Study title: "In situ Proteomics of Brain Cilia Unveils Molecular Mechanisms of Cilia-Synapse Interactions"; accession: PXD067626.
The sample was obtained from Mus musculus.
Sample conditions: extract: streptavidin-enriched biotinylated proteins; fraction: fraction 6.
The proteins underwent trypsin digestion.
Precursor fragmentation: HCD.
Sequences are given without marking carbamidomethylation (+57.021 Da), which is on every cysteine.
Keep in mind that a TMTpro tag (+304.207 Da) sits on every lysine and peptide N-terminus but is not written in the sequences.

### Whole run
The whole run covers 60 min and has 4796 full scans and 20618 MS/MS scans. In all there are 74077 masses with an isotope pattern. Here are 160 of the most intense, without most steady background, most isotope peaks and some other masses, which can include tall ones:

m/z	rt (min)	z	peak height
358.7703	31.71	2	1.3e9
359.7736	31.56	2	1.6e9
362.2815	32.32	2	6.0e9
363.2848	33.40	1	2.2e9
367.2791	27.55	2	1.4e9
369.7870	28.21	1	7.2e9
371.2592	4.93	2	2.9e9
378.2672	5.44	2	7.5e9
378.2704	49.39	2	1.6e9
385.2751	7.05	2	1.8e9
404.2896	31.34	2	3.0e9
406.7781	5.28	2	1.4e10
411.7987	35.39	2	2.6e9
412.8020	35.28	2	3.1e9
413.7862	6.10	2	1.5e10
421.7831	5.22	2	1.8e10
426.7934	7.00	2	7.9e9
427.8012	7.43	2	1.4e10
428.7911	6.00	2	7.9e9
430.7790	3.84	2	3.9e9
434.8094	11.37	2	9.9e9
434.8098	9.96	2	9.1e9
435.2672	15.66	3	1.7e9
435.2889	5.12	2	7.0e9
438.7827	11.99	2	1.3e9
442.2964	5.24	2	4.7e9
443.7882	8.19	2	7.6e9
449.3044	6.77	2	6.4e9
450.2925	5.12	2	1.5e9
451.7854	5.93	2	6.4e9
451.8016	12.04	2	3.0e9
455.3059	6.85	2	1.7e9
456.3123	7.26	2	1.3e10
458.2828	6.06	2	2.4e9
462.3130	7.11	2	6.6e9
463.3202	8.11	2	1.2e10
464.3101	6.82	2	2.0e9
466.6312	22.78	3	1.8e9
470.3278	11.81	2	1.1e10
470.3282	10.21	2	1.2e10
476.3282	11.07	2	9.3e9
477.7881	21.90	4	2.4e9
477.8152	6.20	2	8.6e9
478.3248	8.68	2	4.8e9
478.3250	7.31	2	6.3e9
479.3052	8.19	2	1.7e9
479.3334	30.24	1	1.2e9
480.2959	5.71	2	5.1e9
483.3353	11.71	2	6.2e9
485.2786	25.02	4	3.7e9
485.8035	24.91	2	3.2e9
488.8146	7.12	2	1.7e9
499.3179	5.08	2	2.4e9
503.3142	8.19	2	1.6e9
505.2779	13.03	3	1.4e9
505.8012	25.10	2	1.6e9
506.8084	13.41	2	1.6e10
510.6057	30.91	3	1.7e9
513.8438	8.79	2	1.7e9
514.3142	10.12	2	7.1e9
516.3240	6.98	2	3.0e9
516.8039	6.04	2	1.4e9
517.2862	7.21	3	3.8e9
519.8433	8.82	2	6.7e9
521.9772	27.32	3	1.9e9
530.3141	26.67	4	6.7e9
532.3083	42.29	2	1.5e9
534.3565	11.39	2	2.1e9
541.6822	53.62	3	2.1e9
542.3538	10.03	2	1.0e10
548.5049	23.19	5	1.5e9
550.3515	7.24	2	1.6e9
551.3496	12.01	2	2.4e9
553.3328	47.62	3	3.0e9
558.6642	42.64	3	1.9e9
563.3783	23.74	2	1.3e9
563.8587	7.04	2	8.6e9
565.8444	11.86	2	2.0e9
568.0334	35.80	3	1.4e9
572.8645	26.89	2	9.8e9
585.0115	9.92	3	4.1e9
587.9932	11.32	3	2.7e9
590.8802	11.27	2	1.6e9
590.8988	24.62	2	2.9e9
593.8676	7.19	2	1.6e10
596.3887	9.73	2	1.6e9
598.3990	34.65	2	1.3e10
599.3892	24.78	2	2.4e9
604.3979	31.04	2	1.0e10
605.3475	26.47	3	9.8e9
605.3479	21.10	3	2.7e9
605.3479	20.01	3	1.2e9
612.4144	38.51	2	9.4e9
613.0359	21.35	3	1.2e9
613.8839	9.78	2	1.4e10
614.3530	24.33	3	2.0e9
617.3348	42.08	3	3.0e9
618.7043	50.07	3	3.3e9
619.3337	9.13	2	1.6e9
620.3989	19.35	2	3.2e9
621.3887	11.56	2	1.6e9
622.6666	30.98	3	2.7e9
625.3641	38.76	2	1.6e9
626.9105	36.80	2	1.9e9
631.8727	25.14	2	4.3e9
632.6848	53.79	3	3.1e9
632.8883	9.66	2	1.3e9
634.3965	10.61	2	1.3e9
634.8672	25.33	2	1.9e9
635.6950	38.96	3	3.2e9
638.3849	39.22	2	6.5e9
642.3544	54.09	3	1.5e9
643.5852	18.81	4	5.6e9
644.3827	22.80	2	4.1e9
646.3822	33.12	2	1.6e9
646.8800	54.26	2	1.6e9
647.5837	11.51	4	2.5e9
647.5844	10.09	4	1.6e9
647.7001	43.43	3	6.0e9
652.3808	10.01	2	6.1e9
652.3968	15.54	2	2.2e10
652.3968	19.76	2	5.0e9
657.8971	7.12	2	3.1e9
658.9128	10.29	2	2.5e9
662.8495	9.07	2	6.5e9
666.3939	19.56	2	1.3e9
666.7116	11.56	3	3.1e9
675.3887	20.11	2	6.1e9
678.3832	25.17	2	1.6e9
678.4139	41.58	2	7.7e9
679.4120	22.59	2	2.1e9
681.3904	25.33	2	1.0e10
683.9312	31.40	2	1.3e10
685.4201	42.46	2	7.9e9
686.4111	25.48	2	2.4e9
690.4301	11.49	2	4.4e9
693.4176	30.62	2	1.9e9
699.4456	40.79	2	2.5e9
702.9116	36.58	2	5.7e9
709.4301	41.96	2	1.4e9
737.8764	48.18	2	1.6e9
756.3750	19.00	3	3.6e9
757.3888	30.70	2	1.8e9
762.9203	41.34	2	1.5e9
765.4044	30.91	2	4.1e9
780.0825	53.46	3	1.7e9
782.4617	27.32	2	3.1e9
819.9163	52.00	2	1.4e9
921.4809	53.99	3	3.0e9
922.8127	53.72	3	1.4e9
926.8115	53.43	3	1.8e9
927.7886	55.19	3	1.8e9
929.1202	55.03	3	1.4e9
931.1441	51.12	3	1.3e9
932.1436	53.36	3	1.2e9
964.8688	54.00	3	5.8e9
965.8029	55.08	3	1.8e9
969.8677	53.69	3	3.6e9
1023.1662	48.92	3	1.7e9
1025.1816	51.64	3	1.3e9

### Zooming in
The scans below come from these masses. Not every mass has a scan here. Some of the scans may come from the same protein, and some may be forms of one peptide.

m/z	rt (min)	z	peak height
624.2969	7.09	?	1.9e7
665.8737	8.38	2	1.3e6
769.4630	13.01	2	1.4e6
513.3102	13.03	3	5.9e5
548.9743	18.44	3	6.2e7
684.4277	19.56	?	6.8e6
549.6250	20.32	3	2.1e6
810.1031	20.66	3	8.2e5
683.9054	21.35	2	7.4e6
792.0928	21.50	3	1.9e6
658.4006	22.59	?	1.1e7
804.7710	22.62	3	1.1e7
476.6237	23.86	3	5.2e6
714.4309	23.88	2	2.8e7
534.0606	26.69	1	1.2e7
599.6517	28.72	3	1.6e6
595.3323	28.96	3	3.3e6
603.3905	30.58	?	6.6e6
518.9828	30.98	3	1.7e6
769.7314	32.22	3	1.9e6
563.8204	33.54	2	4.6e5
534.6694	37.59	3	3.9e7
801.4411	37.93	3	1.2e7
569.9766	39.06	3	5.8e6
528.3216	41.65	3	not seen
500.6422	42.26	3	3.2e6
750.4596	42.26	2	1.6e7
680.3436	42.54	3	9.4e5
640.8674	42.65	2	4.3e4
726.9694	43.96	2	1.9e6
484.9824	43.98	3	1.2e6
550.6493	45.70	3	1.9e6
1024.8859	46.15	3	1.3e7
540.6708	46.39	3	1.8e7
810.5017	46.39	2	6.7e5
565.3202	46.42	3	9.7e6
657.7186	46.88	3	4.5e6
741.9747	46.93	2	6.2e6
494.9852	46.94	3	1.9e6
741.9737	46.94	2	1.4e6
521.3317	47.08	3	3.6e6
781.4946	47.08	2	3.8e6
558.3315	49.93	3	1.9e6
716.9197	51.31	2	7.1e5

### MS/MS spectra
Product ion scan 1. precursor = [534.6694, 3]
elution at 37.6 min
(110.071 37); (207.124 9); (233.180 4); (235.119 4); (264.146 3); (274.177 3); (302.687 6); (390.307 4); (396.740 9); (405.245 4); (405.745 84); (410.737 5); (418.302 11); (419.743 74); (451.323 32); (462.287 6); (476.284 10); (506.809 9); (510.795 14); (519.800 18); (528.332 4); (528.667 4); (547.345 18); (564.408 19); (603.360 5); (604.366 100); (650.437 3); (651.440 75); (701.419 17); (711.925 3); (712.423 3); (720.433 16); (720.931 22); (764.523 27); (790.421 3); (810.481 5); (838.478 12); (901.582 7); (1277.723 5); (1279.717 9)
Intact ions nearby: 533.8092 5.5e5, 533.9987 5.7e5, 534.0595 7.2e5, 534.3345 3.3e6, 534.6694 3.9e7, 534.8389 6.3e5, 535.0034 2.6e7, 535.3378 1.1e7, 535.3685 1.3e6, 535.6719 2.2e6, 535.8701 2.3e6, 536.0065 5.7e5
Best candidate: LEGPHLSLK
Match confidence: very strong
Runners-up: none
Peaks accounted for:
y1: 451.323
y2: 564.408
y3: 651.440
y4: 764.523
y5: 901.582
y7 2+: 528.332
b1: 418.302
b2: 547.345
b3: 604.366
b4: 701.419
b5: 838.478
b5 2+: 419.743
b6 2+: 476.284
b7 2+: 519.800
b5-H2O 2+: 410.737
b7-H2O 2+: 510.795
a1: 390.307
a5: 810.481
p-H2O 3+: 528.667
internal PH-CO: 207.124
internal PH: 235.119
Imm-H: 110.071

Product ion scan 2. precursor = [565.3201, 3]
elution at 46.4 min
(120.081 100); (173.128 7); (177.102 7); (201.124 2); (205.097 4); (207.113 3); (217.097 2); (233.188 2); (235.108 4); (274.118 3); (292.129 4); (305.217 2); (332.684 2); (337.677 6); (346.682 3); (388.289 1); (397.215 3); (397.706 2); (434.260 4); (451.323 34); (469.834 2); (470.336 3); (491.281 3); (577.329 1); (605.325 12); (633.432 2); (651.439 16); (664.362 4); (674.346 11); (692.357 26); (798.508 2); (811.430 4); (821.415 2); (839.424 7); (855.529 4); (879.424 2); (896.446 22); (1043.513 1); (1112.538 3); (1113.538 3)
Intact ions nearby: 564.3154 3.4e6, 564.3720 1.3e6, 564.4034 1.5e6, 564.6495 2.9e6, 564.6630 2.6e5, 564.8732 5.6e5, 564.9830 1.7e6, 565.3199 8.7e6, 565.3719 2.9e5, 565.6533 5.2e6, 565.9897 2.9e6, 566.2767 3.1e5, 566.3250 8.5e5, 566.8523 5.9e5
Best candidate: EGNSFGFSLK
Match confidence: very strong
Runners-up: none
Peaks accounted for:
y1: 451.323
y3: 651.439
y4: 798.508
y5: 855.529
b1: 434.260
b2: 491.281
b3: 605.325
b4: 692.357
b5: 839.424
b6: 896.446
b7: 1043.513
y3-H2O: 633.432
b4-H2O: 674.346
b5-H2O: 821.415
b6-NH3: 879.424
b8-H2O: 1112.538
a3: 577.329
a4: 664.362
a5: 811.430
internal SL-CO: 173.128
internal FG-CO: 177.102
internal SL: 201.124
internal FG: 205.097
internal SF-CO: 207.113
internal SF-H2O: 217.097
internal SF: 235.108
internal SFG-H2O: 274.118
internal SFG: 292.129
Imm-F: 120.081
cleaved tag: 305.217
b8-H2O isotope: 1113.538

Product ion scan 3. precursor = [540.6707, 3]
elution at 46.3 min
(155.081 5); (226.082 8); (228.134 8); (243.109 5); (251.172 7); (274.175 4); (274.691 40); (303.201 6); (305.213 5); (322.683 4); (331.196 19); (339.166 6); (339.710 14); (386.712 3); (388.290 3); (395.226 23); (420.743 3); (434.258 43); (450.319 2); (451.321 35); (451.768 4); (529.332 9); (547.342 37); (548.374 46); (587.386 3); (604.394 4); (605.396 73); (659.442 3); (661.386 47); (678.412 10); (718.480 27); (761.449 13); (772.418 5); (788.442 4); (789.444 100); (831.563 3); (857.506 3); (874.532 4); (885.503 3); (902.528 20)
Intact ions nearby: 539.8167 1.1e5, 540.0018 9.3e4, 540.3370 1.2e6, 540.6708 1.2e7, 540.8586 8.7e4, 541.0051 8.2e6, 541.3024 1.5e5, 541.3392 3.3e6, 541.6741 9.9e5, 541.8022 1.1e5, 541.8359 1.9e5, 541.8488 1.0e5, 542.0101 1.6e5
Best candidate: ELNQLLGPK
Match confidence: very strong
Runners-up: none
Peaks accounted for:
y1: 451.321
y2: 548.374
y2 2+: 274.691
y3: 605.396
y3 2+: 303.201
y4: 718.480
y5: 831.563
b1: 434.258
b2: 547.342
b3: 661.386
b4: 789.444
b5: 902.528
y3-H2O: 587.386
b2-H2O: 529.332
b4-NH3: 772.418
b5-NH3: 885.503
a4: 761.449
a5: 874.532
internal GP: 155.081
internal LN: 228.134
internal NQ: 243.109
cleaved tag: 305.213

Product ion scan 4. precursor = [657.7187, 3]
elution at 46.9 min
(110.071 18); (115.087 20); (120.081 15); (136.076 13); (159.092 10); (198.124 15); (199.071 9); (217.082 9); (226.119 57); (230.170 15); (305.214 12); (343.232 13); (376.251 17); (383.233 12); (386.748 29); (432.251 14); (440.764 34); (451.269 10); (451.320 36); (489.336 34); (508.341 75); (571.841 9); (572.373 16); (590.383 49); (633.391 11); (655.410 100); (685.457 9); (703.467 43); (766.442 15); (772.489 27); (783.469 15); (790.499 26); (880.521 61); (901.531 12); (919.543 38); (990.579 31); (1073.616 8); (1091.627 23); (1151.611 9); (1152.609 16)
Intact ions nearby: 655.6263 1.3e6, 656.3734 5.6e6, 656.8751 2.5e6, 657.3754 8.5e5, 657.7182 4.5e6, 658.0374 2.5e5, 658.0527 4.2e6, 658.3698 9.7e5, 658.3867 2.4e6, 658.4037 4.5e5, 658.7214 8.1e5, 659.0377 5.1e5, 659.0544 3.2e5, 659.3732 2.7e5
Best candidate: AITLSEATPQFGK
Match confidence: very strong
Runners-up: none
Peaks accounted for:
y1: 451.320
y2: 508.341
y3: 655.410
y4: 783.469
y5: 880.521
y5 2+: 440.764
b1: 376.251
b2: 489.336
b3: 590.383
b4: 703.467
b5: 790.499
b6: 919.543
b7: 990.579
b8: 1091.627
y4-NH3: 766.442
y5-NH3 2+: 432.251
b3-H2O: 572.373
b4-H2O: 685.457
b5-H2O: 772.489
b6-H2O: 901.531
b8-H2O: 1073.616
internal PQ-CO: 198.124
internal SE-H2O: 199.071
internal SE: 217.082
internal PQ: 226.119
Imm-F: 120.081
cleaved tag: 305.214

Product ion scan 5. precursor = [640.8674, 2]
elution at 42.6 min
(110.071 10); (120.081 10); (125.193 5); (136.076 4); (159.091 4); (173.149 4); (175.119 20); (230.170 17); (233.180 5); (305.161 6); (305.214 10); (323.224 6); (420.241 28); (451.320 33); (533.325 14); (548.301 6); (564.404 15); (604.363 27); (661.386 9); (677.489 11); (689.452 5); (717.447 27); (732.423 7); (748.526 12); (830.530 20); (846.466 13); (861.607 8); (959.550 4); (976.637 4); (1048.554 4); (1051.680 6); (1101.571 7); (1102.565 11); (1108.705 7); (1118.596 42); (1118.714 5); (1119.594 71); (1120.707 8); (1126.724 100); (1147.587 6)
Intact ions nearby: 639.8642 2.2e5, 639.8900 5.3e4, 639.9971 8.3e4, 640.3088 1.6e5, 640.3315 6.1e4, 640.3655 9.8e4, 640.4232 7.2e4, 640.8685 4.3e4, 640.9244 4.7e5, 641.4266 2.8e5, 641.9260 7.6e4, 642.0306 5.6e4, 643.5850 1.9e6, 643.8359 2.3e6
Best candidate: ENLANIFR
Match confidence: strong
Runners-up: none
Peaks accounted for:
y1: 175.119
b2: 548.301
b3: 661.386
b4: 732.423
b5: 846.466
b6: 959.550
y2-NH3: 305.161
Imm-F: 120.081
cleaved tag: 305.214

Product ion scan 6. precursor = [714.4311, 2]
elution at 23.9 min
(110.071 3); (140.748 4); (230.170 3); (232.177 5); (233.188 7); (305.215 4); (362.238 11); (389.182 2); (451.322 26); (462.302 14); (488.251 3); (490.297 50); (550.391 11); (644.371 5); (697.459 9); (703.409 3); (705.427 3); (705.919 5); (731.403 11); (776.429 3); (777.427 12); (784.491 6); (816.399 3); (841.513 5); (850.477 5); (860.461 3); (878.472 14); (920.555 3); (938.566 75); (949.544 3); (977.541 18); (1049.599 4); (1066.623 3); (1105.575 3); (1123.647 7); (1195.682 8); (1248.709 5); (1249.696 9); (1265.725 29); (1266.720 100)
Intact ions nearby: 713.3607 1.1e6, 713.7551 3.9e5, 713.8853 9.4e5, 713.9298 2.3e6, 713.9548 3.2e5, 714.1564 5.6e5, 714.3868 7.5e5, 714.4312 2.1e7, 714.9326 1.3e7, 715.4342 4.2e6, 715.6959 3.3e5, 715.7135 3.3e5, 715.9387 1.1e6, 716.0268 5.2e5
Best candidate: GQPGSFVK
Match confidence: very strong
Runners-up: none
Peaks accounted for:
y1: 451.322
y2: 550.391
y3: 697.459
y4: 784.491
y5: 841.513
y6: 938.566
y7: 1066.623
b1: 362.238
b2: 490.297
b4: 644.371
b5: 731.403
b6: 878.472
b7: 977.541
y6-H2O: 920.555
y7-NH3: 1049.599
b6-H2O: 860.461
a2: 462.302
a5: 703.409
a6: 850.477
a7: 949.544
p-H2O 2+: 705.427
p-NH3 2+: 705.919
internal PGSF: 389.182
internal PGSFV: 488.251
cleaved tag: 305.215

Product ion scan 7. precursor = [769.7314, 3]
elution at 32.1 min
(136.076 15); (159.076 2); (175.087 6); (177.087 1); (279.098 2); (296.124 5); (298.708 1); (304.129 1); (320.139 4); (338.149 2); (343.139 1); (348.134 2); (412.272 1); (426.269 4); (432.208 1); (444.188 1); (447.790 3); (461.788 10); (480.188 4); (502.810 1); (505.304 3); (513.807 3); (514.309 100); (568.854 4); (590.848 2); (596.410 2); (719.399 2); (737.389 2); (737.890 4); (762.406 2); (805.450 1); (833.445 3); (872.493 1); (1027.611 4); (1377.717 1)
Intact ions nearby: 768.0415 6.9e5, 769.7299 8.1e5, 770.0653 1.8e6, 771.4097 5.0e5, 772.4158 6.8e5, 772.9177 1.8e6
Best candidate: NTNAGAPPGTAYQ[Deamidated]SPLSLSR
Match confidence: weak
Runners-up: AGSQGQAQGRVSSSADRQGR - very weak
Peaks accounted for under the best match:
y13: 1377.717
y14 2+: 737.890
b5: 762.406
b6: 833.445
a6: 805.450
Imm-Y: 136.076

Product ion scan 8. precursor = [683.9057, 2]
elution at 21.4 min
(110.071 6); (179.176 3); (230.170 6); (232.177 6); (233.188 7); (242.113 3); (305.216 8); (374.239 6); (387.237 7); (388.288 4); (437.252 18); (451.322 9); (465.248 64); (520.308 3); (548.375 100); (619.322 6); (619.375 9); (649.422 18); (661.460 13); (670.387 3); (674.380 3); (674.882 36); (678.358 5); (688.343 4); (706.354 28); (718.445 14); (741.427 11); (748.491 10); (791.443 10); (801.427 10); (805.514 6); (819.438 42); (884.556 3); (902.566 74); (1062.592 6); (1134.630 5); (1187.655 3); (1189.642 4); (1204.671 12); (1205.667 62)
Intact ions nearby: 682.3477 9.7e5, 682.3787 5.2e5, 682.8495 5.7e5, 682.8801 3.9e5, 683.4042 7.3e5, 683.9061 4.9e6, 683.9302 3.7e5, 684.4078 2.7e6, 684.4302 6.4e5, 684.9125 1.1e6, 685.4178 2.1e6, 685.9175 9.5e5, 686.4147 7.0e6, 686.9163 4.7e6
Best candidate: CPGSLPK
Match confidence: very strong
Runners-up: none
Peaks accounted for:
y1: 451.322
y2: 548.375
y3: 661.460
y4: 748.491
y5: 805.514
y6: 902.566
b1: 465.248
b3: 619.322
b4: 706.354
b5: 819.438
y6-H2O: 884.556
b4-H2O: 688.343
b5-H2O: 801.427
a1: 437.252
a4: 678.358
a5: 791.443
internal PGS: 242.113
cleaved tag: 305.216

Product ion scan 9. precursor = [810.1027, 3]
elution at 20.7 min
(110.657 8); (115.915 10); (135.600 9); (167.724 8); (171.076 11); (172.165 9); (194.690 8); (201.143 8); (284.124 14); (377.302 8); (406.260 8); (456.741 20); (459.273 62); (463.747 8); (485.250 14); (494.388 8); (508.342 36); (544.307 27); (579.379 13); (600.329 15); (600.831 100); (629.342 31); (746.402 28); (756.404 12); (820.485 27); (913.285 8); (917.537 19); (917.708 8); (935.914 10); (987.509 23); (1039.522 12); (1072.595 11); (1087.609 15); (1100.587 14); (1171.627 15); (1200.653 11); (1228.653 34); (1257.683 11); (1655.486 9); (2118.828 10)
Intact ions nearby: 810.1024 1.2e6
Best candidate: TGP[Oxidation]P[Oxidation]GPSGIAGP[Oxidation]P[Oxidation]GPP[Oxidation]GAAGK
Match confidence: moderate
Runners-up: none
Peaks accounted for:
y2: 508.342
y3: 579.379
y6: 820.485
y7: 917.537
y7 2+: 459.273
y9: 1087.609
y9 2+: 544.307
y10: 1200.653
y10 2+: 600.831
y11: 1257.683
y11 2+: 629.342
b1: 406.260
b5: 746.402
b8: 987.509
b9: 1100.587
b10: 1171.627
b11: 1228.653
a9: 1072.595
internal GP[Oxidation]: 171.076
internal GP[Oxidation]P[Oxidation]: 284.124

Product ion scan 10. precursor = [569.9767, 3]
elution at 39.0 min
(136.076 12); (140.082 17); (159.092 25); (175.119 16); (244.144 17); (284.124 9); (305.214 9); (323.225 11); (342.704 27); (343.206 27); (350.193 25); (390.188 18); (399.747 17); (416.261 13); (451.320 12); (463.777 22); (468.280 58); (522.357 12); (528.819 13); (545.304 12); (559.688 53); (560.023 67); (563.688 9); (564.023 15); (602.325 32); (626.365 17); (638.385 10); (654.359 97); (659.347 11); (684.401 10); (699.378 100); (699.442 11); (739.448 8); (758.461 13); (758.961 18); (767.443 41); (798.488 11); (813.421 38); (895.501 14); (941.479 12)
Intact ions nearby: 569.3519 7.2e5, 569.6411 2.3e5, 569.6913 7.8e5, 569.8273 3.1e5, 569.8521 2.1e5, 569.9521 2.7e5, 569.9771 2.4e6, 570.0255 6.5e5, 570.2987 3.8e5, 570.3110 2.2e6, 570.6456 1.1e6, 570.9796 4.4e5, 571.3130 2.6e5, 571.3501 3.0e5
Best candidate: YWLQNPGELQR
Match confidence: very strong
Runners-up: none
Peaks accounted for:
y1: 175.119
y3: 416.261
y4: 545.304
y5: 602.325
y6: 699.378
y6 2+: 350.193
y7: 813.421
y8: 941.479
b1: 468.280
b2: 654.359
b3: 767.443
b4: 895.501
a2: 626.365
a3: 739.448
internal PGE: 284.124
Imm-Y: 136.076
Imm-W: 159.092
cleaved tag: 305.214

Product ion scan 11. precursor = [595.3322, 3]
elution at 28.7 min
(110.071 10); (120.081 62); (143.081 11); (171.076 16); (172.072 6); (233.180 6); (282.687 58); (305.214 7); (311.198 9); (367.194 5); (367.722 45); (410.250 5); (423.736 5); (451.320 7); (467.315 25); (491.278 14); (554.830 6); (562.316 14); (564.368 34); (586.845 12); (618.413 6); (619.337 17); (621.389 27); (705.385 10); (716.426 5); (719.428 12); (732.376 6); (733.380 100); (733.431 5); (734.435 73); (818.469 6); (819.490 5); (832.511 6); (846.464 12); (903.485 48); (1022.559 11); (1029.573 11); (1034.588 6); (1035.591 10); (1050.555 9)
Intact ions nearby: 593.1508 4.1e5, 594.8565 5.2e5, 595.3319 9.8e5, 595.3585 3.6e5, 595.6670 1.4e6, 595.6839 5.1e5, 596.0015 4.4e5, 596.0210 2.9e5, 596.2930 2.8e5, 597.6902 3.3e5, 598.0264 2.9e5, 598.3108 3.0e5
Best candidate: GEAGNIGFP[Oxidation]GP[Oxidation]K
Match confidence: strong
Runners-up: none
Peaks accounted for:
y1: 451.320
y2: 564.368
y2 2+: 282.687
y3: 621.389
y3 2+: 311.198
y4: 734.435
y4 2+: 367.722
b2: 491.278
b3: 562.316
b4: 619.337
b5: 733.380
b6: 846.464
b7: 903.485
b8: 1050.555
y4-H2O: 716.426
y7-NH3: 1034.588
a5: 705.385
a6: 818.469
a8: 1022.559
internal P[Oxidation]G-CO: 143.081
internal P[Oxidation]G: 171.076
internal GN: 172.072
Imm-F: 120.081
cleaved tag: 305.214

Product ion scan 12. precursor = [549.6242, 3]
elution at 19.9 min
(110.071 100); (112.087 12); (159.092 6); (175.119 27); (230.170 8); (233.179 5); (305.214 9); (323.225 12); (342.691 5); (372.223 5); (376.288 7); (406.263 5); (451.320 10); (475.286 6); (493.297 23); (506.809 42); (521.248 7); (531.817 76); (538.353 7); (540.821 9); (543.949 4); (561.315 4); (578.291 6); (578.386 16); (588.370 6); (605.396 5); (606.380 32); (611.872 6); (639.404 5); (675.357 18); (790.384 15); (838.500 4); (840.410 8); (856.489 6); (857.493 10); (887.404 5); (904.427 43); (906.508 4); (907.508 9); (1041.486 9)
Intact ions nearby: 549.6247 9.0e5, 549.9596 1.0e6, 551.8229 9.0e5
Best candidate: TSLHNDNSWIR
Match confidence: very strong
Runners-up: none
Peaks accounted for:
y1: 175.119
y4: 561.315
y5: 675.357
y6: 790.384
y7: 904.427
y8: 1041.486
y8 2+: 521.248
b1: 406.263
b2: 493.297
b3: 606.380
b4 2+: 372.223
y7-NH3: 887.404
b2-H2O: 475.286
b3-H2O: 588.370
b8-H2O 2+: 578.291
a3: 578.386
p-NH3 3+: 543.949
Imm-H: 110.071
Imm-R-NH3: 112.087
Imm-W: 159.092
cleaved tag: 305.214

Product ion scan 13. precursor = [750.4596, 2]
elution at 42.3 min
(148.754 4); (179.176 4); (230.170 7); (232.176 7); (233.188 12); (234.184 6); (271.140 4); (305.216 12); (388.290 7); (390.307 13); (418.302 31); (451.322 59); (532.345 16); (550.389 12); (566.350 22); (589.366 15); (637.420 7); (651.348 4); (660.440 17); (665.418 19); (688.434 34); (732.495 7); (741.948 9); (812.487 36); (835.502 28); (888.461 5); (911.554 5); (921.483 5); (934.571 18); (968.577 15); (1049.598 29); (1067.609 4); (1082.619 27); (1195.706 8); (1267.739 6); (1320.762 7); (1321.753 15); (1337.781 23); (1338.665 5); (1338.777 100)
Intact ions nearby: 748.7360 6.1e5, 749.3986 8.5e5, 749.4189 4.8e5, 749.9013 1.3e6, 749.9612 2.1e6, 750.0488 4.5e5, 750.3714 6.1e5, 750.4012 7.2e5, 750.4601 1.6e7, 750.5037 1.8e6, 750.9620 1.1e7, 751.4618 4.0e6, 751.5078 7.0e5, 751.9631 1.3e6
Best candidate: INGVFVDK
Match confidence: very strong
Runners-up: none
Peaks accounted for:
y1: 451.322
y2: 566.350
y3: 665.418
y4: 812.487
y5: 911.554
y6: 968.577
y7: 1082.619
b1: 418.302
b2: 532.345
b3: 589.366
b4: 688.434
b5: 835.502
b6: 934.571
b7: 1049.598
a1: 390.307
a4: 660.440
p-NH3 2+: 741.948
internal NGV: 271.140
cleaved tag: 305.216

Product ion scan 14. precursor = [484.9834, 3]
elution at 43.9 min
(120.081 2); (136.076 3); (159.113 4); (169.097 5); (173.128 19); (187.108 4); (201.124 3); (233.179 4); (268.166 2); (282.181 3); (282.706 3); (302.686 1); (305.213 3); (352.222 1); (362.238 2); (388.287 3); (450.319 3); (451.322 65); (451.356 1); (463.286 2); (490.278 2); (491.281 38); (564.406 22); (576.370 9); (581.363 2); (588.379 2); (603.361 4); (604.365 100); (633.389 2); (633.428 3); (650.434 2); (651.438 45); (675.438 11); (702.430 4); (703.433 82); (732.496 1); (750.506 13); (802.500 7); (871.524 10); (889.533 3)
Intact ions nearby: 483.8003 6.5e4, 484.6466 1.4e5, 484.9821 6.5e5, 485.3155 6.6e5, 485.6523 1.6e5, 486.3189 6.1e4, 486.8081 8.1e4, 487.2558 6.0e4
Best candidate: GELVVSLK
Match confidence: strong
Runners-up: none
Peaks accounted for:
y1: 451.322
y2: 564.406
y2 2+: 282.706
y3: 651.438
y4: 750.506
b1: 362.238
b2: 491.281
b3: 604.365
b4: 703.433
b5: 802.500
b6: 889.533
y3-H2O: 633.428
y4-H2O: 732.496
b6-H2O: 871.524
a2: 463.286
a3: 576.370
a4: 675.438
internal VS-CO: 159.113
internal VS-H2O: 169.097
internal SL-CO: 173.128
internal VS: 187.108
internal SL: 201.124
cleaved tag: 305.213

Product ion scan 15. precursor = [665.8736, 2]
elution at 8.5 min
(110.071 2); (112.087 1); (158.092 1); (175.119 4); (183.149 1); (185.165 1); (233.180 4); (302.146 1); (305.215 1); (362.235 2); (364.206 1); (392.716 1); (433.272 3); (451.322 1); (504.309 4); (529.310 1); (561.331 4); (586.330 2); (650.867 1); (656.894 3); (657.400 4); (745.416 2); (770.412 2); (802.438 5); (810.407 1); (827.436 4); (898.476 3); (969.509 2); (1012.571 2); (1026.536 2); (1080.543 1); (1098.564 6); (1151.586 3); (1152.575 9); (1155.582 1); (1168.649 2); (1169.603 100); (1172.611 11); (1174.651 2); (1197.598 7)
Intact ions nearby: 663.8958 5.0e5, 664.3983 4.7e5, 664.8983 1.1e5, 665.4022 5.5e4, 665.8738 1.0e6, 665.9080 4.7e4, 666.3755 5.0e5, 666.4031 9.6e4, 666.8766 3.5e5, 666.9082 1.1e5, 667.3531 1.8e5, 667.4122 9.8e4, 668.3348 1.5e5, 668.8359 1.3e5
Best candidate: GAAGPSGPIGSR
Match confidence: very strong
Runners-up: none
Peaks accounted for:
y1: 175.119
y5: 529.310
y6: 586.330
y8: 770.412
y9: 827.436
y10: 898.476
y11: 969.509
b1: 362.235
b2: 433.272
b3: 504.309
b4: 561.331
b6: 745.416
b7: 802.438
b9: 1012.571
y1-NH3: 158.092
y3-NH3: 302.146
y9-NH3: 810.407
Imm-R-NH3: 112.087
cleaved tag: 305.215

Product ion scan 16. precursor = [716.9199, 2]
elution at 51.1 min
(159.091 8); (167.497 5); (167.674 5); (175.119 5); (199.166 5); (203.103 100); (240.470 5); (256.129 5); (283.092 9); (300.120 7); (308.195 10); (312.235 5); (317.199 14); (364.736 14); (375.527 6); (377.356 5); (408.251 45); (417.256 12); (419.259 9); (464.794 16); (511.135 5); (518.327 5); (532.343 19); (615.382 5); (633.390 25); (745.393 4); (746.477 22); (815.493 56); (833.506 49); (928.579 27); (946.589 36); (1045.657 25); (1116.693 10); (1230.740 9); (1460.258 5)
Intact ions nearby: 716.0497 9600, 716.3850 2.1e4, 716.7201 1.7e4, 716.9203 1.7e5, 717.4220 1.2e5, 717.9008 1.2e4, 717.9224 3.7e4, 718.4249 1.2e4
Best candidate: NITLSLVANPS
Match confidence: very strong
Runners-up: none
Peaks accounted for:
y2: 203.103
b1: 419.259
b2: 532.343
b3: 633.390
b4: 746.477
b5: 833.506
b6: 946.589
b7: 1045.657
b8: 1116.693
b9: 1230.740
y3-NH3: 300.120
b3-H2O: 615.382
b5-H2O: 815.493
b6-H2O: 928.579

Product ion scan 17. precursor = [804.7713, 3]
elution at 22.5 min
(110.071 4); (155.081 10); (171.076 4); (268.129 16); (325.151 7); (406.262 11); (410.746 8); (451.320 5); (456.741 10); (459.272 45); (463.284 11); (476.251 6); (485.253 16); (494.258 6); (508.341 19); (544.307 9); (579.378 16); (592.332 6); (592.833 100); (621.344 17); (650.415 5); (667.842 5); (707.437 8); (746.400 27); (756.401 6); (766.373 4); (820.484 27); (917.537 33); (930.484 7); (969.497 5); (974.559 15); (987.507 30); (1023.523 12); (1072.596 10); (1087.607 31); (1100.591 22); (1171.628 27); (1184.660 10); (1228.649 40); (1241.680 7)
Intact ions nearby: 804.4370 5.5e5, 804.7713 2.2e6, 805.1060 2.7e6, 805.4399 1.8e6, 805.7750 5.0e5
Best candidate: TGP[Oxidation]P[Oxidation]GPSGIAGPP[Oxidation]GPP[Oxidation]GAAGK
Match confidence: moderate
Runners-up: none
Peaks accounted for:
y1: 451.320
y2: 508.341
y3: 579.378
y4: 650.415
y5: 707.437
y6: 820.484
y6 2+: 410.746
y7: 917.537
y7 2+: 459.272
y8: 974.559
y9: 1087.607
y9 2+: 544.307
y10: 1184.660
y10 2+: 592.833
y11: 1241.680
y11 2+: 621.344
b1: 406.262
b2: 463.284
b5: 746.400
b7: 930.484
b8: 987.507
b9: 1100.591
b10: 1171.628
b11: 1228.649
b8-H2O: 969.497
a9: 1072.596
internal GP: 155.081
internal GP[Oxidation]: 171.076
internal P[Oxidation]GP: 268.129
internal GPP[Oxidation]G: 325.151

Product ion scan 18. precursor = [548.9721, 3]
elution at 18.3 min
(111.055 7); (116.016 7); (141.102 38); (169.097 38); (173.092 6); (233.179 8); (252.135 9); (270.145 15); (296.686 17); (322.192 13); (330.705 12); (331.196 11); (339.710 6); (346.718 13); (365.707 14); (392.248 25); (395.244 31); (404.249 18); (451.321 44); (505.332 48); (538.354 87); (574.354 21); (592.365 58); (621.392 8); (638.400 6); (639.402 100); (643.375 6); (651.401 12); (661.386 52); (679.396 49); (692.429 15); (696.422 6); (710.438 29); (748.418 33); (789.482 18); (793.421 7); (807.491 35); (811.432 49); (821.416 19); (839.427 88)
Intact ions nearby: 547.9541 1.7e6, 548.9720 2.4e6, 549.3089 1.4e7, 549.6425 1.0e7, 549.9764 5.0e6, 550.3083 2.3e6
Best candidate: ATPSCPAAMK as its M+3 isotope
Match confidence: moderate
Runners-up: none
Peaks accounted for:
y1: 451.321
b3: 574.354
b4: 661.386
b5: 821.416
b4-H2O: 643.375
a5: 793.421

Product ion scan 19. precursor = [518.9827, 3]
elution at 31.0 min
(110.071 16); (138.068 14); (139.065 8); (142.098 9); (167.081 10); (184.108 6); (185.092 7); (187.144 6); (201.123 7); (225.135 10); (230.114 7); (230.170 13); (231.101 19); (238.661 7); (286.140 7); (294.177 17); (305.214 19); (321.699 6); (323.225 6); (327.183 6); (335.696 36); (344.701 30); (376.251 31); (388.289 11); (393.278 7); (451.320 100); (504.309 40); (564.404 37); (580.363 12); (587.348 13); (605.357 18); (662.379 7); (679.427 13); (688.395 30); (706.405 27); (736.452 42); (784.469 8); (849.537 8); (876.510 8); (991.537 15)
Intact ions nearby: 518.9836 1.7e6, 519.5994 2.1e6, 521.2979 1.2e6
Best candidate: AQTTLGDLK
Match confidence: very strong
Runners-up: none
Peaks accounted for:
y1: 451.320
y2: 564.404
y3: 679.427
y4: 736.452
y5: 849.537
b1: 376.251
b2: 504.309
b3: 605.357
b4: 706.405
b6: 876.510
b7: 991.537
b3-H2O: 587.348
b4-H2O: 688.395
internal QT: 230.114
internal LGD: 286.140
cleaved tag: 305.214

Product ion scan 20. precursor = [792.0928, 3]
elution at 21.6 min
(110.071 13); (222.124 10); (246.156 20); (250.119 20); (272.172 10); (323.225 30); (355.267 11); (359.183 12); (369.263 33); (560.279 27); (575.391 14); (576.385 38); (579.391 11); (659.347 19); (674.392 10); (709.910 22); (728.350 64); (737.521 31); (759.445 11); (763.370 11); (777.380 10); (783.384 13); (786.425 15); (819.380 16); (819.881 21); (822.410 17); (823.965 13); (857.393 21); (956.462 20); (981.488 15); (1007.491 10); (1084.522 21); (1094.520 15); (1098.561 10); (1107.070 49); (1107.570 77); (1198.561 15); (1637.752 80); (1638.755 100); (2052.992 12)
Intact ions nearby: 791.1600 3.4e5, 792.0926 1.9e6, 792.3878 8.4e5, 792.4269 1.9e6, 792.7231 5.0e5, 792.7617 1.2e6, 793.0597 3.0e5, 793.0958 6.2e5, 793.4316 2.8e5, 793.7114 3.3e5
Best candidate: KPGPGMNGAVEPCAQPR
Match confidence: very strong
Runners-up: none
Peaks accounted for:
y2: 272.172
y6: 728.350
y7: 857.393
y8: 956.462
y10: 1084.522
y11: 1198.561
y16: 1637.752
y16 2+: 819.380
b1: 737.521
b1 2+: 369.263
b8 2+: 674.392
b9 2+: 709.910
b10 2+: 759.445
b11 2+: 823.965
p-NH3 3+: 786.425
y16 2+ isotope: 819.881
y16 isotope: 1638.755

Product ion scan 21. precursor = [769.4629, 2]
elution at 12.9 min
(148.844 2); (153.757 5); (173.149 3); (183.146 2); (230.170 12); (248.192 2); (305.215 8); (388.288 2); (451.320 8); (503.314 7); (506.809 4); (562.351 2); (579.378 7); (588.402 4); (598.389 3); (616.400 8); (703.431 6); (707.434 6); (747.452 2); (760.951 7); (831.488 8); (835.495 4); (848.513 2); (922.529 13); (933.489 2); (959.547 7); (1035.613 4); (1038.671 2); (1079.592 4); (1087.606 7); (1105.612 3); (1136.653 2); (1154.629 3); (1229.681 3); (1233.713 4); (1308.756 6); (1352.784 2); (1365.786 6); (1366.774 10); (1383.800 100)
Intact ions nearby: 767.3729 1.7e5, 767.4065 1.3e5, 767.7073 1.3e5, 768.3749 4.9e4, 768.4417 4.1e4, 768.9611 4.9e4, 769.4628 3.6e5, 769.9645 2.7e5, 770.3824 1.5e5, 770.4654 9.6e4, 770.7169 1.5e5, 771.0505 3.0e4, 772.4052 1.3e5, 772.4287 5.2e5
Best candidate: PTLSQQQK
Match confidence: very strong
Runners-up: none
Peaks accounted for:
y1: 451.320
y2: 579.378
y3: 707.434
y4: 835.495
y5: 922.529
y6: 1035.613
y7: 1136.653
b2: 503.314
b3: 616.400
b4: 703.431
b5: 831.488
b6: 959.547
b7: 1087.606
y2-NH3: 562.351
b3-H2O: 598.389
a3: 588.402
p-NH3 2+: 760.951
cleaved tag: 305.215

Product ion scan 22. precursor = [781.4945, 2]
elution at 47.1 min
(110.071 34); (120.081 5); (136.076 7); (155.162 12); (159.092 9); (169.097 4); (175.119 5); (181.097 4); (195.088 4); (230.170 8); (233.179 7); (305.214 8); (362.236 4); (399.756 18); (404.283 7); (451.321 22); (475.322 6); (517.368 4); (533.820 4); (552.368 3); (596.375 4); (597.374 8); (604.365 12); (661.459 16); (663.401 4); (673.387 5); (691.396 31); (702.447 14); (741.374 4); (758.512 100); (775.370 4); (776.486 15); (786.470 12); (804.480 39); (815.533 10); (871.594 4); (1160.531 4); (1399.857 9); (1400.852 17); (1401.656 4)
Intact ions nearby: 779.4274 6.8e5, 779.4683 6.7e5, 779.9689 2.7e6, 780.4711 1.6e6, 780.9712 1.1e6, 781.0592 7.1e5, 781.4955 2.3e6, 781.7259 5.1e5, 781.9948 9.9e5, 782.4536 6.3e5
Best candidate: GLESLPPLK
Match confidence: very strong
Runners-up: none
Peaks accounted for:
y1: 451.321
y3: 661.459
y4: 758.512
y5: 871.594
b1: 362.236
b2: 475.322
b3: 604.365
b4: 691.396
b5: 804.480
b4-H2O: 673.387
b5-H2O: 786.470
a4: 663.401
a5: 776.486
cleaved tag: 305.214

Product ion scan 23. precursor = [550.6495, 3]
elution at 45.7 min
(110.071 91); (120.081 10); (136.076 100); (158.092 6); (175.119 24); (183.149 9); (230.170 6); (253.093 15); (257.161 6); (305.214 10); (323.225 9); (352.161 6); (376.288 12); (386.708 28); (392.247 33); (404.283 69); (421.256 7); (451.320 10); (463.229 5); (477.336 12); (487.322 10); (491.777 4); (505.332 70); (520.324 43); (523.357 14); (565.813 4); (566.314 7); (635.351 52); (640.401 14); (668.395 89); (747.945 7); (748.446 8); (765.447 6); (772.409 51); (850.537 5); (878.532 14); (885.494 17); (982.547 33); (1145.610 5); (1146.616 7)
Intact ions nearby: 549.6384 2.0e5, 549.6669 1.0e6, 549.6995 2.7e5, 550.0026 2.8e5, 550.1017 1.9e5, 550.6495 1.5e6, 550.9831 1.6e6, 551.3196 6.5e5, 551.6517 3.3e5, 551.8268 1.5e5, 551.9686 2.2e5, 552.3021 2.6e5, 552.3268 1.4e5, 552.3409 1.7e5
Best candidate: SIYPLHDVFVR
Match confidence: very strong
Runners-up: none
Peaks accounted for:
y1: 175.119
y3: 421.256
y4: 520.324
y5: 635.351
y6: 772.409
y6 2+: 386.708
y7: 885.494
y8: 982.547
y8 2+: 491.777
y9: 1145.610
b1: 392.247
b2: 505.332
b3: 668.395
b4: 765.447
b5: 878.532
b7 2+: 565.813
y1-NH3: 158.092
y2-NH3: 257.161
b2-H2O: 487.322
a2: 477.336
a3: 640.401
a5: 850.537
internal HD: 253.093
internal HDV: 352.161
internal PLHD: 463.229
Imm-H: 110.071
Imm-F: 120.081
Imm-Y: 136.076
cleaved tag: 305.214
y9 isotope: 1146.616

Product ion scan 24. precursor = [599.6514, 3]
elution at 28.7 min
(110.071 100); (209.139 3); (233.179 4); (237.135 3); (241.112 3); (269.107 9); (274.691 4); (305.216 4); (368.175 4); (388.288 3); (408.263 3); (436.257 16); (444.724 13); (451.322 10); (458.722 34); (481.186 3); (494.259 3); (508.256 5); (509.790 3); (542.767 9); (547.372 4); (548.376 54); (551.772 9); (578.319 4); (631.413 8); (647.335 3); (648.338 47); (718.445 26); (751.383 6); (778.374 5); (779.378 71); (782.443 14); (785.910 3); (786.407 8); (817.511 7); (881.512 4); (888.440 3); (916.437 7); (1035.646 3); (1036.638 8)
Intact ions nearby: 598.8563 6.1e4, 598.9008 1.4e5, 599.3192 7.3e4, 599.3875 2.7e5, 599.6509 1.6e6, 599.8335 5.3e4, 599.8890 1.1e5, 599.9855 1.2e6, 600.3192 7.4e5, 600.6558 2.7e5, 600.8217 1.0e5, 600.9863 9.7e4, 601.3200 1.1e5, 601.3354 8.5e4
Best candidate: MPDMHVSM[Oxidation]PK
Match confidence: very strong
Runners-up: none
Peaks accounted for:
y1: 451.322
y2: 548.376
y2 2+: 274.691
y4: 782.443
y5: 881.512
y6 2+: 509.790
b1: 436.257
b3: 648.338
b4: 779.378
b5: 916.437
b5 2+: 458.722
b6 2+: 508.256
b7 2+: 551.772
y3-CH4SO: 631.413
y4-CH4SO: 718.445
y5-CH4SO: 817.511
b7-H2O 2+: 542.767
a1: 408.263
a4: 751.383
a5: 888.440
p-CH4SO 3+: 578.319
internal HV-CO: 209.139
internal HV: 237.135
internal MH-CO: 241.112
internal MH: 269.107
internal MHV: 368.175
internal PDMH: 481.186
Imm-H: 110.071
cleaved tag: 305.216

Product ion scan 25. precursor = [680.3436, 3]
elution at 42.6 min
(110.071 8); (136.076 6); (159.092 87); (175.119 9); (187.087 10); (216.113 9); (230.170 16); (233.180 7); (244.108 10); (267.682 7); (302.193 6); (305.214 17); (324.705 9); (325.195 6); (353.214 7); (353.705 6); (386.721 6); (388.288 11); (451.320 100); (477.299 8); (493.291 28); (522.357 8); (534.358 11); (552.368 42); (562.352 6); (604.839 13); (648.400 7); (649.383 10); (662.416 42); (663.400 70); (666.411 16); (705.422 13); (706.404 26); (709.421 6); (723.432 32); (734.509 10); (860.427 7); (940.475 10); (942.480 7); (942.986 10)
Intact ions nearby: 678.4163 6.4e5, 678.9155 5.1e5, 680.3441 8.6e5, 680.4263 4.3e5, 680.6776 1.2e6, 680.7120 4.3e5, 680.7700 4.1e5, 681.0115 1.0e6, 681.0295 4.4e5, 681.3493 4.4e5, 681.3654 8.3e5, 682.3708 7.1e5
Best candidate: FGTCSQLCN[Deamidated]NTK
Match confidence: very weak
Runners-up: FGTCSQ[Deamidated]LCNNTK - very weak
Peaks accounted for under the best match:
y1: 451.320
y2: 552.368
y3: 666.411
y2-H2O: 534.358
y2-H2O 2+: 267.682
y3-H2O: 648.400
y3-NH3: 649.383
y3-H2O 2+: 324.705
y3-NH3 2+: 325.195
cleaved tag: 305.214

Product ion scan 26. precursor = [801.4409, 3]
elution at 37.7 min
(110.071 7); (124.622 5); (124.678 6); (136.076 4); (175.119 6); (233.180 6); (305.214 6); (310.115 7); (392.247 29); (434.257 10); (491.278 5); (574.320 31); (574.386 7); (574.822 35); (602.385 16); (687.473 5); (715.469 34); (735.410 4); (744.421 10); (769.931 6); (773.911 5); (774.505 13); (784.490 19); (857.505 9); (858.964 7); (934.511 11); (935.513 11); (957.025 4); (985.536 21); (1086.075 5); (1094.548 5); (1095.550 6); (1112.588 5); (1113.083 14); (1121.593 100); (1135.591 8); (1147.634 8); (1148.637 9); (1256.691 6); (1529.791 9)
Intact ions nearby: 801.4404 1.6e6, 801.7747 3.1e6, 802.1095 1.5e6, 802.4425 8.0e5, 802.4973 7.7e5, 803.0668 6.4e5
Best candidate: EGPVGLP[Oxidation]GIDGRP[Oxidation]GPIGPAGPR
Match confidence: very weak
Runners-up: none
Peaks accounted for:
y1: 175.119
y10: 934.511
y12: 1147.634
y12 2+: 574.320
b1: 434.257
b2: 491.278
b5: 744.421
b6: 857.505
cleaved tag: 305.214
y12 2+ isotope: 574.822
y10 isotope: 935.513
y12 isotope: 1148.637

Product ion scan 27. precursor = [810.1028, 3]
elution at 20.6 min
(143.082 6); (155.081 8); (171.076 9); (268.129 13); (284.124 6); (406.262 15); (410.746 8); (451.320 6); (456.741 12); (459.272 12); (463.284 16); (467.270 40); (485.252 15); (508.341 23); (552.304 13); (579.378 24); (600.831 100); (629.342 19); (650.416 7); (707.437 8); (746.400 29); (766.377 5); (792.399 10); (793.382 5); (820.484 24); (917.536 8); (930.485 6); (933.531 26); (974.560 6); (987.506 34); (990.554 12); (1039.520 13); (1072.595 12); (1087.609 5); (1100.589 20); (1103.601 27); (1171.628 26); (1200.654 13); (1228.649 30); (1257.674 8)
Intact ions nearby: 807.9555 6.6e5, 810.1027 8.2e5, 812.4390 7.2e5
Best candidate: TGP[Oxidation]P[Oxidation]GPSGIAGPP[Oxidation]GP[Oxidation]P[Oxidation]GAAGK
Match confidence: weak
Runners-up: TGP[Oxidation]P[Oxidation]GPSGIAGP[Oxidation]P[Oxidation]GPP[Oxidation]GAAGK - very weak
Peaks accounted for under the best match:
y1: 451.320
y2: 508.341
y3: 579.378
y4: 650.416
y5: 707.437
y6: 820.484
y6 2+: 410.746
y7: 933.531
y7 2+: 467.270
y8: 990.554
y9: 1103.601
y9 2+: 552.304
y10: 1200.654
y10 2+: 600.831
y11: 1257.674
y11 2+: 629.342
b1: 406.262
b2: 463.284
b5: 746.400
b7: 930.485
b8: 987.506
b9: 1100.589
b10: 1171.628
b11: 1228.649
a9: 1072.595
internal AA: 143.082
internal GP: 155.081
internal GP[Oxidation]: 171.076
internal P[Oxidation]GP: 268.129
internal GP[Oxidation]P[Oxidation]: 284.124

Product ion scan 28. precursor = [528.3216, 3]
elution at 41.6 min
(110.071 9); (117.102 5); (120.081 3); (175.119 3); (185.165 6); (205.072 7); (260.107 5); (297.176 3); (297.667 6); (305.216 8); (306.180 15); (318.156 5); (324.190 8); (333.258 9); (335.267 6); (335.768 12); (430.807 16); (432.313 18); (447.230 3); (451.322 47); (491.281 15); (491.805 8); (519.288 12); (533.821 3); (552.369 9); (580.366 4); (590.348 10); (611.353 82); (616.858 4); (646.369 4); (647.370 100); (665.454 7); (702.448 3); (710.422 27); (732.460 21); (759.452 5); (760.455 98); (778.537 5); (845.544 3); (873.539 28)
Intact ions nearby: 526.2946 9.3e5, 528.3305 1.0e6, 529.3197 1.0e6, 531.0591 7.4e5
Best candidate: GEVGLLVCK
Match confidence: very strong
Runners-up: none
Peaks accounted for:
y1: 451.322
y2: 611.353
y2 2+: 306.180
y3: 710.422
b2: 491.281
b3: 590.348
b4: 647.370
b5: 760.455
b6: 873.539
y2-NH3 2+: 297.667
a5: 732.460
a6: 845.544
internal VC: 260.107
cleaved tag: 305.216

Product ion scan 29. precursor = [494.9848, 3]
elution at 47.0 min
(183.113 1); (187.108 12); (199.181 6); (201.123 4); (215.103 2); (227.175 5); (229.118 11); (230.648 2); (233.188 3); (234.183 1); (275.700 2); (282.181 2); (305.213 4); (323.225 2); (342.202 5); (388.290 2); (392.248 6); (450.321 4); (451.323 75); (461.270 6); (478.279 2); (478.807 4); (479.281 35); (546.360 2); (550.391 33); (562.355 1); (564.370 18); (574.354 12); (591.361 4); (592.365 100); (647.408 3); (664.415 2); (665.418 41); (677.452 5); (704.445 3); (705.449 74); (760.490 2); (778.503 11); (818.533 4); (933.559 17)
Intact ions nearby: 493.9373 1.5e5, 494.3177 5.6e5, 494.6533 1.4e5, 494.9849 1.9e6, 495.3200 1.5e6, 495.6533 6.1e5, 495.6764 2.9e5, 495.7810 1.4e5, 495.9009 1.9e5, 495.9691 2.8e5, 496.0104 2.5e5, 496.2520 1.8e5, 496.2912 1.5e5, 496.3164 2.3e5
Best candidate: SSILLDVK
Match confidence: very strong
Runners-up: none
Peaks accounted for:
y1: 451.323
y2: 550.391
y2 2+: 275.700
y3: 665.418
y4: 778.503
y7 2+: 546.360
b1: 392.248
b2: 479.281
b3: 592.365
b4: 705.449
b5: 818.533
b6: 933.559
y3-H2O: 647.408
y4-H2O: 760.490
b2-H2O: 461.270
b3-H2O: 574.354
a3: 564.370
a4: 677.452
internal SI-H2O: 183.113
internal DV-CO: 187.108
internal IL-CO: 199.181
internal SI: 201.123
internal DV: 215.103
internal IL: 227.175
internal LD: 229.118
internal LLD: 342.202

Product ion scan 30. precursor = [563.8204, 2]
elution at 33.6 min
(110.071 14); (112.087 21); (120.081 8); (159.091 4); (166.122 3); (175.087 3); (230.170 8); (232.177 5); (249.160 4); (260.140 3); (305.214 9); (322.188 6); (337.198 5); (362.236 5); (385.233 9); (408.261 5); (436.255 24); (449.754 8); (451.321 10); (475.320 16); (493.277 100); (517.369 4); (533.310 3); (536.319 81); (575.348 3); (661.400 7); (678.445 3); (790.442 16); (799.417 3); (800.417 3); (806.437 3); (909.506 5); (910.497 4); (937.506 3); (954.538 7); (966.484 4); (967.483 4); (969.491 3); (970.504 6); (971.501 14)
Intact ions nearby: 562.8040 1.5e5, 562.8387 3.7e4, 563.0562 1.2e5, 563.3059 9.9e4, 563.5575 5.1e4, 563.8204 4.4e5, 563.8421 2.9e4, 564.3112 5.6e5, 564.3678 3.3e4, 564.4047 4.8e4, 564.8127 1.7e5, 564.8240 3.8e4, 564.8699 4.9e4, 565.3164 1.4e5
Best candidate: not identified

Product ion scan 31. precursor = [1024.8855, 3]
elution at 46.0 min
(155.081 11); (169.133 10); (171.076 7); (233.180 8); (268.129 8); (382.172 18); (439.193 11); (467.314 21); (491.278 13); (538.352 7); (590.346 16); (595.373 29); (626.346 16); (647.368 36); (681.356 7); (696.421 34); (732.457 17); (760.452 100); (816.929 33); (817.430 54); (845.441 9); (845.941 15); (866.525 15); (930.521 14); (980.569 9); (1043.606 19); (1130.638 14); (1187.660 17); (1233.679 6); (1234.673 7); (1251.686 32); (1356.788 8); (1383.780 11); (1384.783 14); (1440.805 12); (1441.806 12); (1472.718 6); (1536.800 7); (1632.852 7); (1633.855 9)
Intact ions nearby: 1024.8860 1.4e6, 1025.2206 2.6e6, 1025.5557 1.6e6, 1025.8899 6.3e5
Best candidate: no peptide assigned

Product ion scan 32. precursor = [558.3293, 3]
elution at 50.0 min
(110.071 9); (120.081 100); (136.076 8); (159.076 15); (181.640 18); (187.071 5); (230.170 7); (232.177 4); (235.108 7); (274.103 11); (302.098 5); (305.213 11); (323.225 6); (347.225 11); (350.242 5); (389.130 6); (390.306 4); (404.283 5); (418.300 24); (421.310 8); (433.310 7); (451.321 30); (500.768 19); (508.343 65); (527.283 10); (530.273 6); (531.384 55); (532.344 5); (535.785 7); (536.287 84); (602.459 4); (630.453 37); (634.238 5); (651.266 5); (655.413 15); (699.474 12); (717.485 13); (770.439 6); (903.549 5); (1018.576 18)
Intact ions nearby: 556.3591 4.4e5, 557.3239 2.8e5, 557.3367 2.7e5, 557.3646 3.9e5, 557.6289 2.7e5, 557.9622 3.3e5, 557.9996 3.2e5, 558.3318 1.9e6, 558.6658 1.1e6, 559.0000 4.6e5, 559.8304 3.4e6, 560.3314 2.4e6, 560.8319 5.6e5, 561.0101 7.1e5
Best candidate: LLVSADDFGK
Match confidence: very strong
Runners-up: none
Peaks accounted for:
y1: 451.321
y2: 508.343
y3: 655.413
y4: 770.439
b1: 418.300
b2: 531.384
b3: 630.453
b4: 717.485
b6: 903.549
b7: 1018.576
y1-H2O: 433.310
b4-H2O: 699.474
a1: 390.306
a3: 602.459
internal SA: 159.076
internal AD: 187.071
internal SAD: 274.103
internal ADD: 302.098
internal SADD: 389.130
Imm-F: 120.081
cleaved tag: 305.213

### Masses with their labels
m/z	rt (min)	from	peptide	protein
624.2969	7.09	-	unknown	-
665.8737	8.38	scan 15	GAAGPSGPIGSR	Col1a2
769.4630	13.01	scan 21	PTLSQQQK	ITIH4 of Bos taurus, a contaminant
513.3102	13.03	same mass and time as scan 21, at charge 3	PTLSQQQK	ITIH4 of Bos taurus, a contaminant
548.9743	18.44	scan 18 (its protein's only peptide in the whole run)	ATPSCPAAMK as its M+3 isotope (uncertain)	Tmem214, if the peptide is right (rests on one peptide)
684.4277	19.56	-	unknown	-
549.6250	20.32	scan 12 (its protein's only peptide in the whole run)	TSLHNDNSWIR	Lmo7 (rests on one peptide)
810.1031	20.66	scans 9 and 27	TGP[Oxidation]P[Oxidation]GPSGIAGP[Oxidation]P[Oxidation]GPP[Oxidation]GAAGK (uncertain)	Col1a2, if the peptide is right
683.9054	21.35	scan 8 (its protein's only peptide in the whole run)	CPGSLPK	Hgd (rests on one peptide)
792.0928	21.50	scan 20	KPGPGMNGAVEPCAQPR	Pdzk1
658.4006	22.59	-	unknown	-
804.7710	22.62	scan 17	TGP[Oxidation]P[Oxidation]GPSGIAGPP[Oxidation]GPP[Oxidation]GAAGK (uncertain)	Col1a2, if the peptide is right
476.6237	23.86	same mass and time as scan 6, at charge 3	GQPGSFVK	Pdzk1
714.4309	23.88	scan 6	GQPGSFVK	Pdzk1
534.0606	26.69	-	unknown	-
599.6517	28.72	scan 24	MPDMHVSM[Oxidation]PK	Ahnak
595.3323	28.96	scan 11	GEAGNIGFP[Oxidation]GP[Oxidation]K	Col1a2
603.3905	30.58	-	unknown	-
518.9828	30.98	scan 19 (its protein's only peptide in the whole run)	AQTTLGDLK	Cplx3 (rests on one peptide)
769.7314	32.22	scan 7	NTNAGAPPGTAYQ[Deamidated]SPLSLSR (only a guess)	Ogdh, if the peptide is right
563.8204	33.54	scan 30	unknown	-
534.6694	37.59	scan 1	LEGPHLSLK	Ahnak
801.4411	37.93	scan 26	EGPVGLP[Oxidation]GIDGRP[Oxidation]GPIGPAGPR (only a guess)	Col1a2, if the peptide is right
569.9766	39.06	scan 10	YWLQNPGELQR	Acy3
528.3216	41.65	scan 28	GEVGLLVCK	Slc27a2
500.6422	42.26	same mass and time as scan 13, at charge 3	INGVFVDK	Pdzk1
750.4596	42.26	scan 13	INGVFVDK	Pdzk1
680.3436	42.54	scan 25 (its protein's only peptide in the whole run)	FGTCSQLCN[Deamidated]NTK (only a guess)	Lrp1, if the peptide is right (rests on one peptide)
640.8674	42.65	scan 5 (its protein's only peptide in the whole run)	ENLANIFR	Lrba (rests on one peptide)
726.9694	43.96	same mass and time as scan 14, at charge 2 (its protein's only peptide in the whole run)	GELVVSLK	Sytl4 (rests on one peptide)
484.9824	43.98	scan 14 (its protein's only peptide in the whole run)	GELVVSLK	Sytl4 (rests on one peptide)
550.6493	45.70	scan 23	SIYPLHDVFVR	Rps3a
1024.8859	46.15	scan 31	unknown	-
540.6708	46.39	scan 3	ELNQLLGPK	Acy3
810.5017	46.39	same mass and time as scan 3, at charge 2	ELNQLLGPK	Acy3
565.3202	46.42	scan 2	EGNSFGFSLK	Pdzk1
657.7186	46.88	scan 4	AITLSEATPQFGK	Erich3
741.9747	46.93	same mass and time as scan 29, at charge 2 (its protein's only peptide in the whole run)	SSILLDVK	Eef1b (or a close relative) (rests on one peptide)
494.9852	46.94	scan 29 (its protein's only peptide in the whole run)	SSILLDVK	Eef1b (or a close relative) (rests on one peptide)
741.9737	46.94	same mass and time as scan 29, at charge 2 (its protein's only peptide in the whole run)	SSILLDVK	Eef1b (or a close relative) (rests on one peptide)
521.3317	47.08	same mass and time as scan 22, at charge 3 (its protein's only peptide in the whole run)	GLESLPPLK	Mars1 (rests on one peptide)
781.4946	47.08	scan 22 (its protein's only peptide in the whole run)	GLESLPPLK	Mars1 (rests on one peptide)
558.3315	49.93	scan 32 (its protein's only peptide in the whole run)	LLVSADDFGK	Eml2 (rests on one peptide)
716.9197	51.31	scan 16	NITLSLVANPS	Ogdh

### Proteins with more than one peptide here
- Scans 1 and 24: 2 peptides of AHNAK nucleoprotein (Ahnak, E9Q616). These scans cover residues 3011-3020 and 5053-5061 of its 5656 residues.
- Scans 2, 6, 13 and 20: 4 peptides of Na(+)/H(+) exchange regulatory cofactor NHE-RF3 (Pdzk1, Q9JIL4). These scans cover residues 58-65, 118-134, 141-150 and 397-404 of its 519 residues.
- Scans 3 and 10: 2 peptides of N-acyl-aromatic-L-amino acid amidohydrolase (carboxylate-forming) (Acy3, Q91XE4). These scans cover residues 33-43 and 95-103 of its 318 residues.
- Scans 11 and 15: 2 peptides of Collagen alpha-2(I) chain (Col1a2, Q01149). These scans cover residues 493-504 and 604-615 of its 1372 residues. Scans 9, 17, 26 and 27 may belong here too.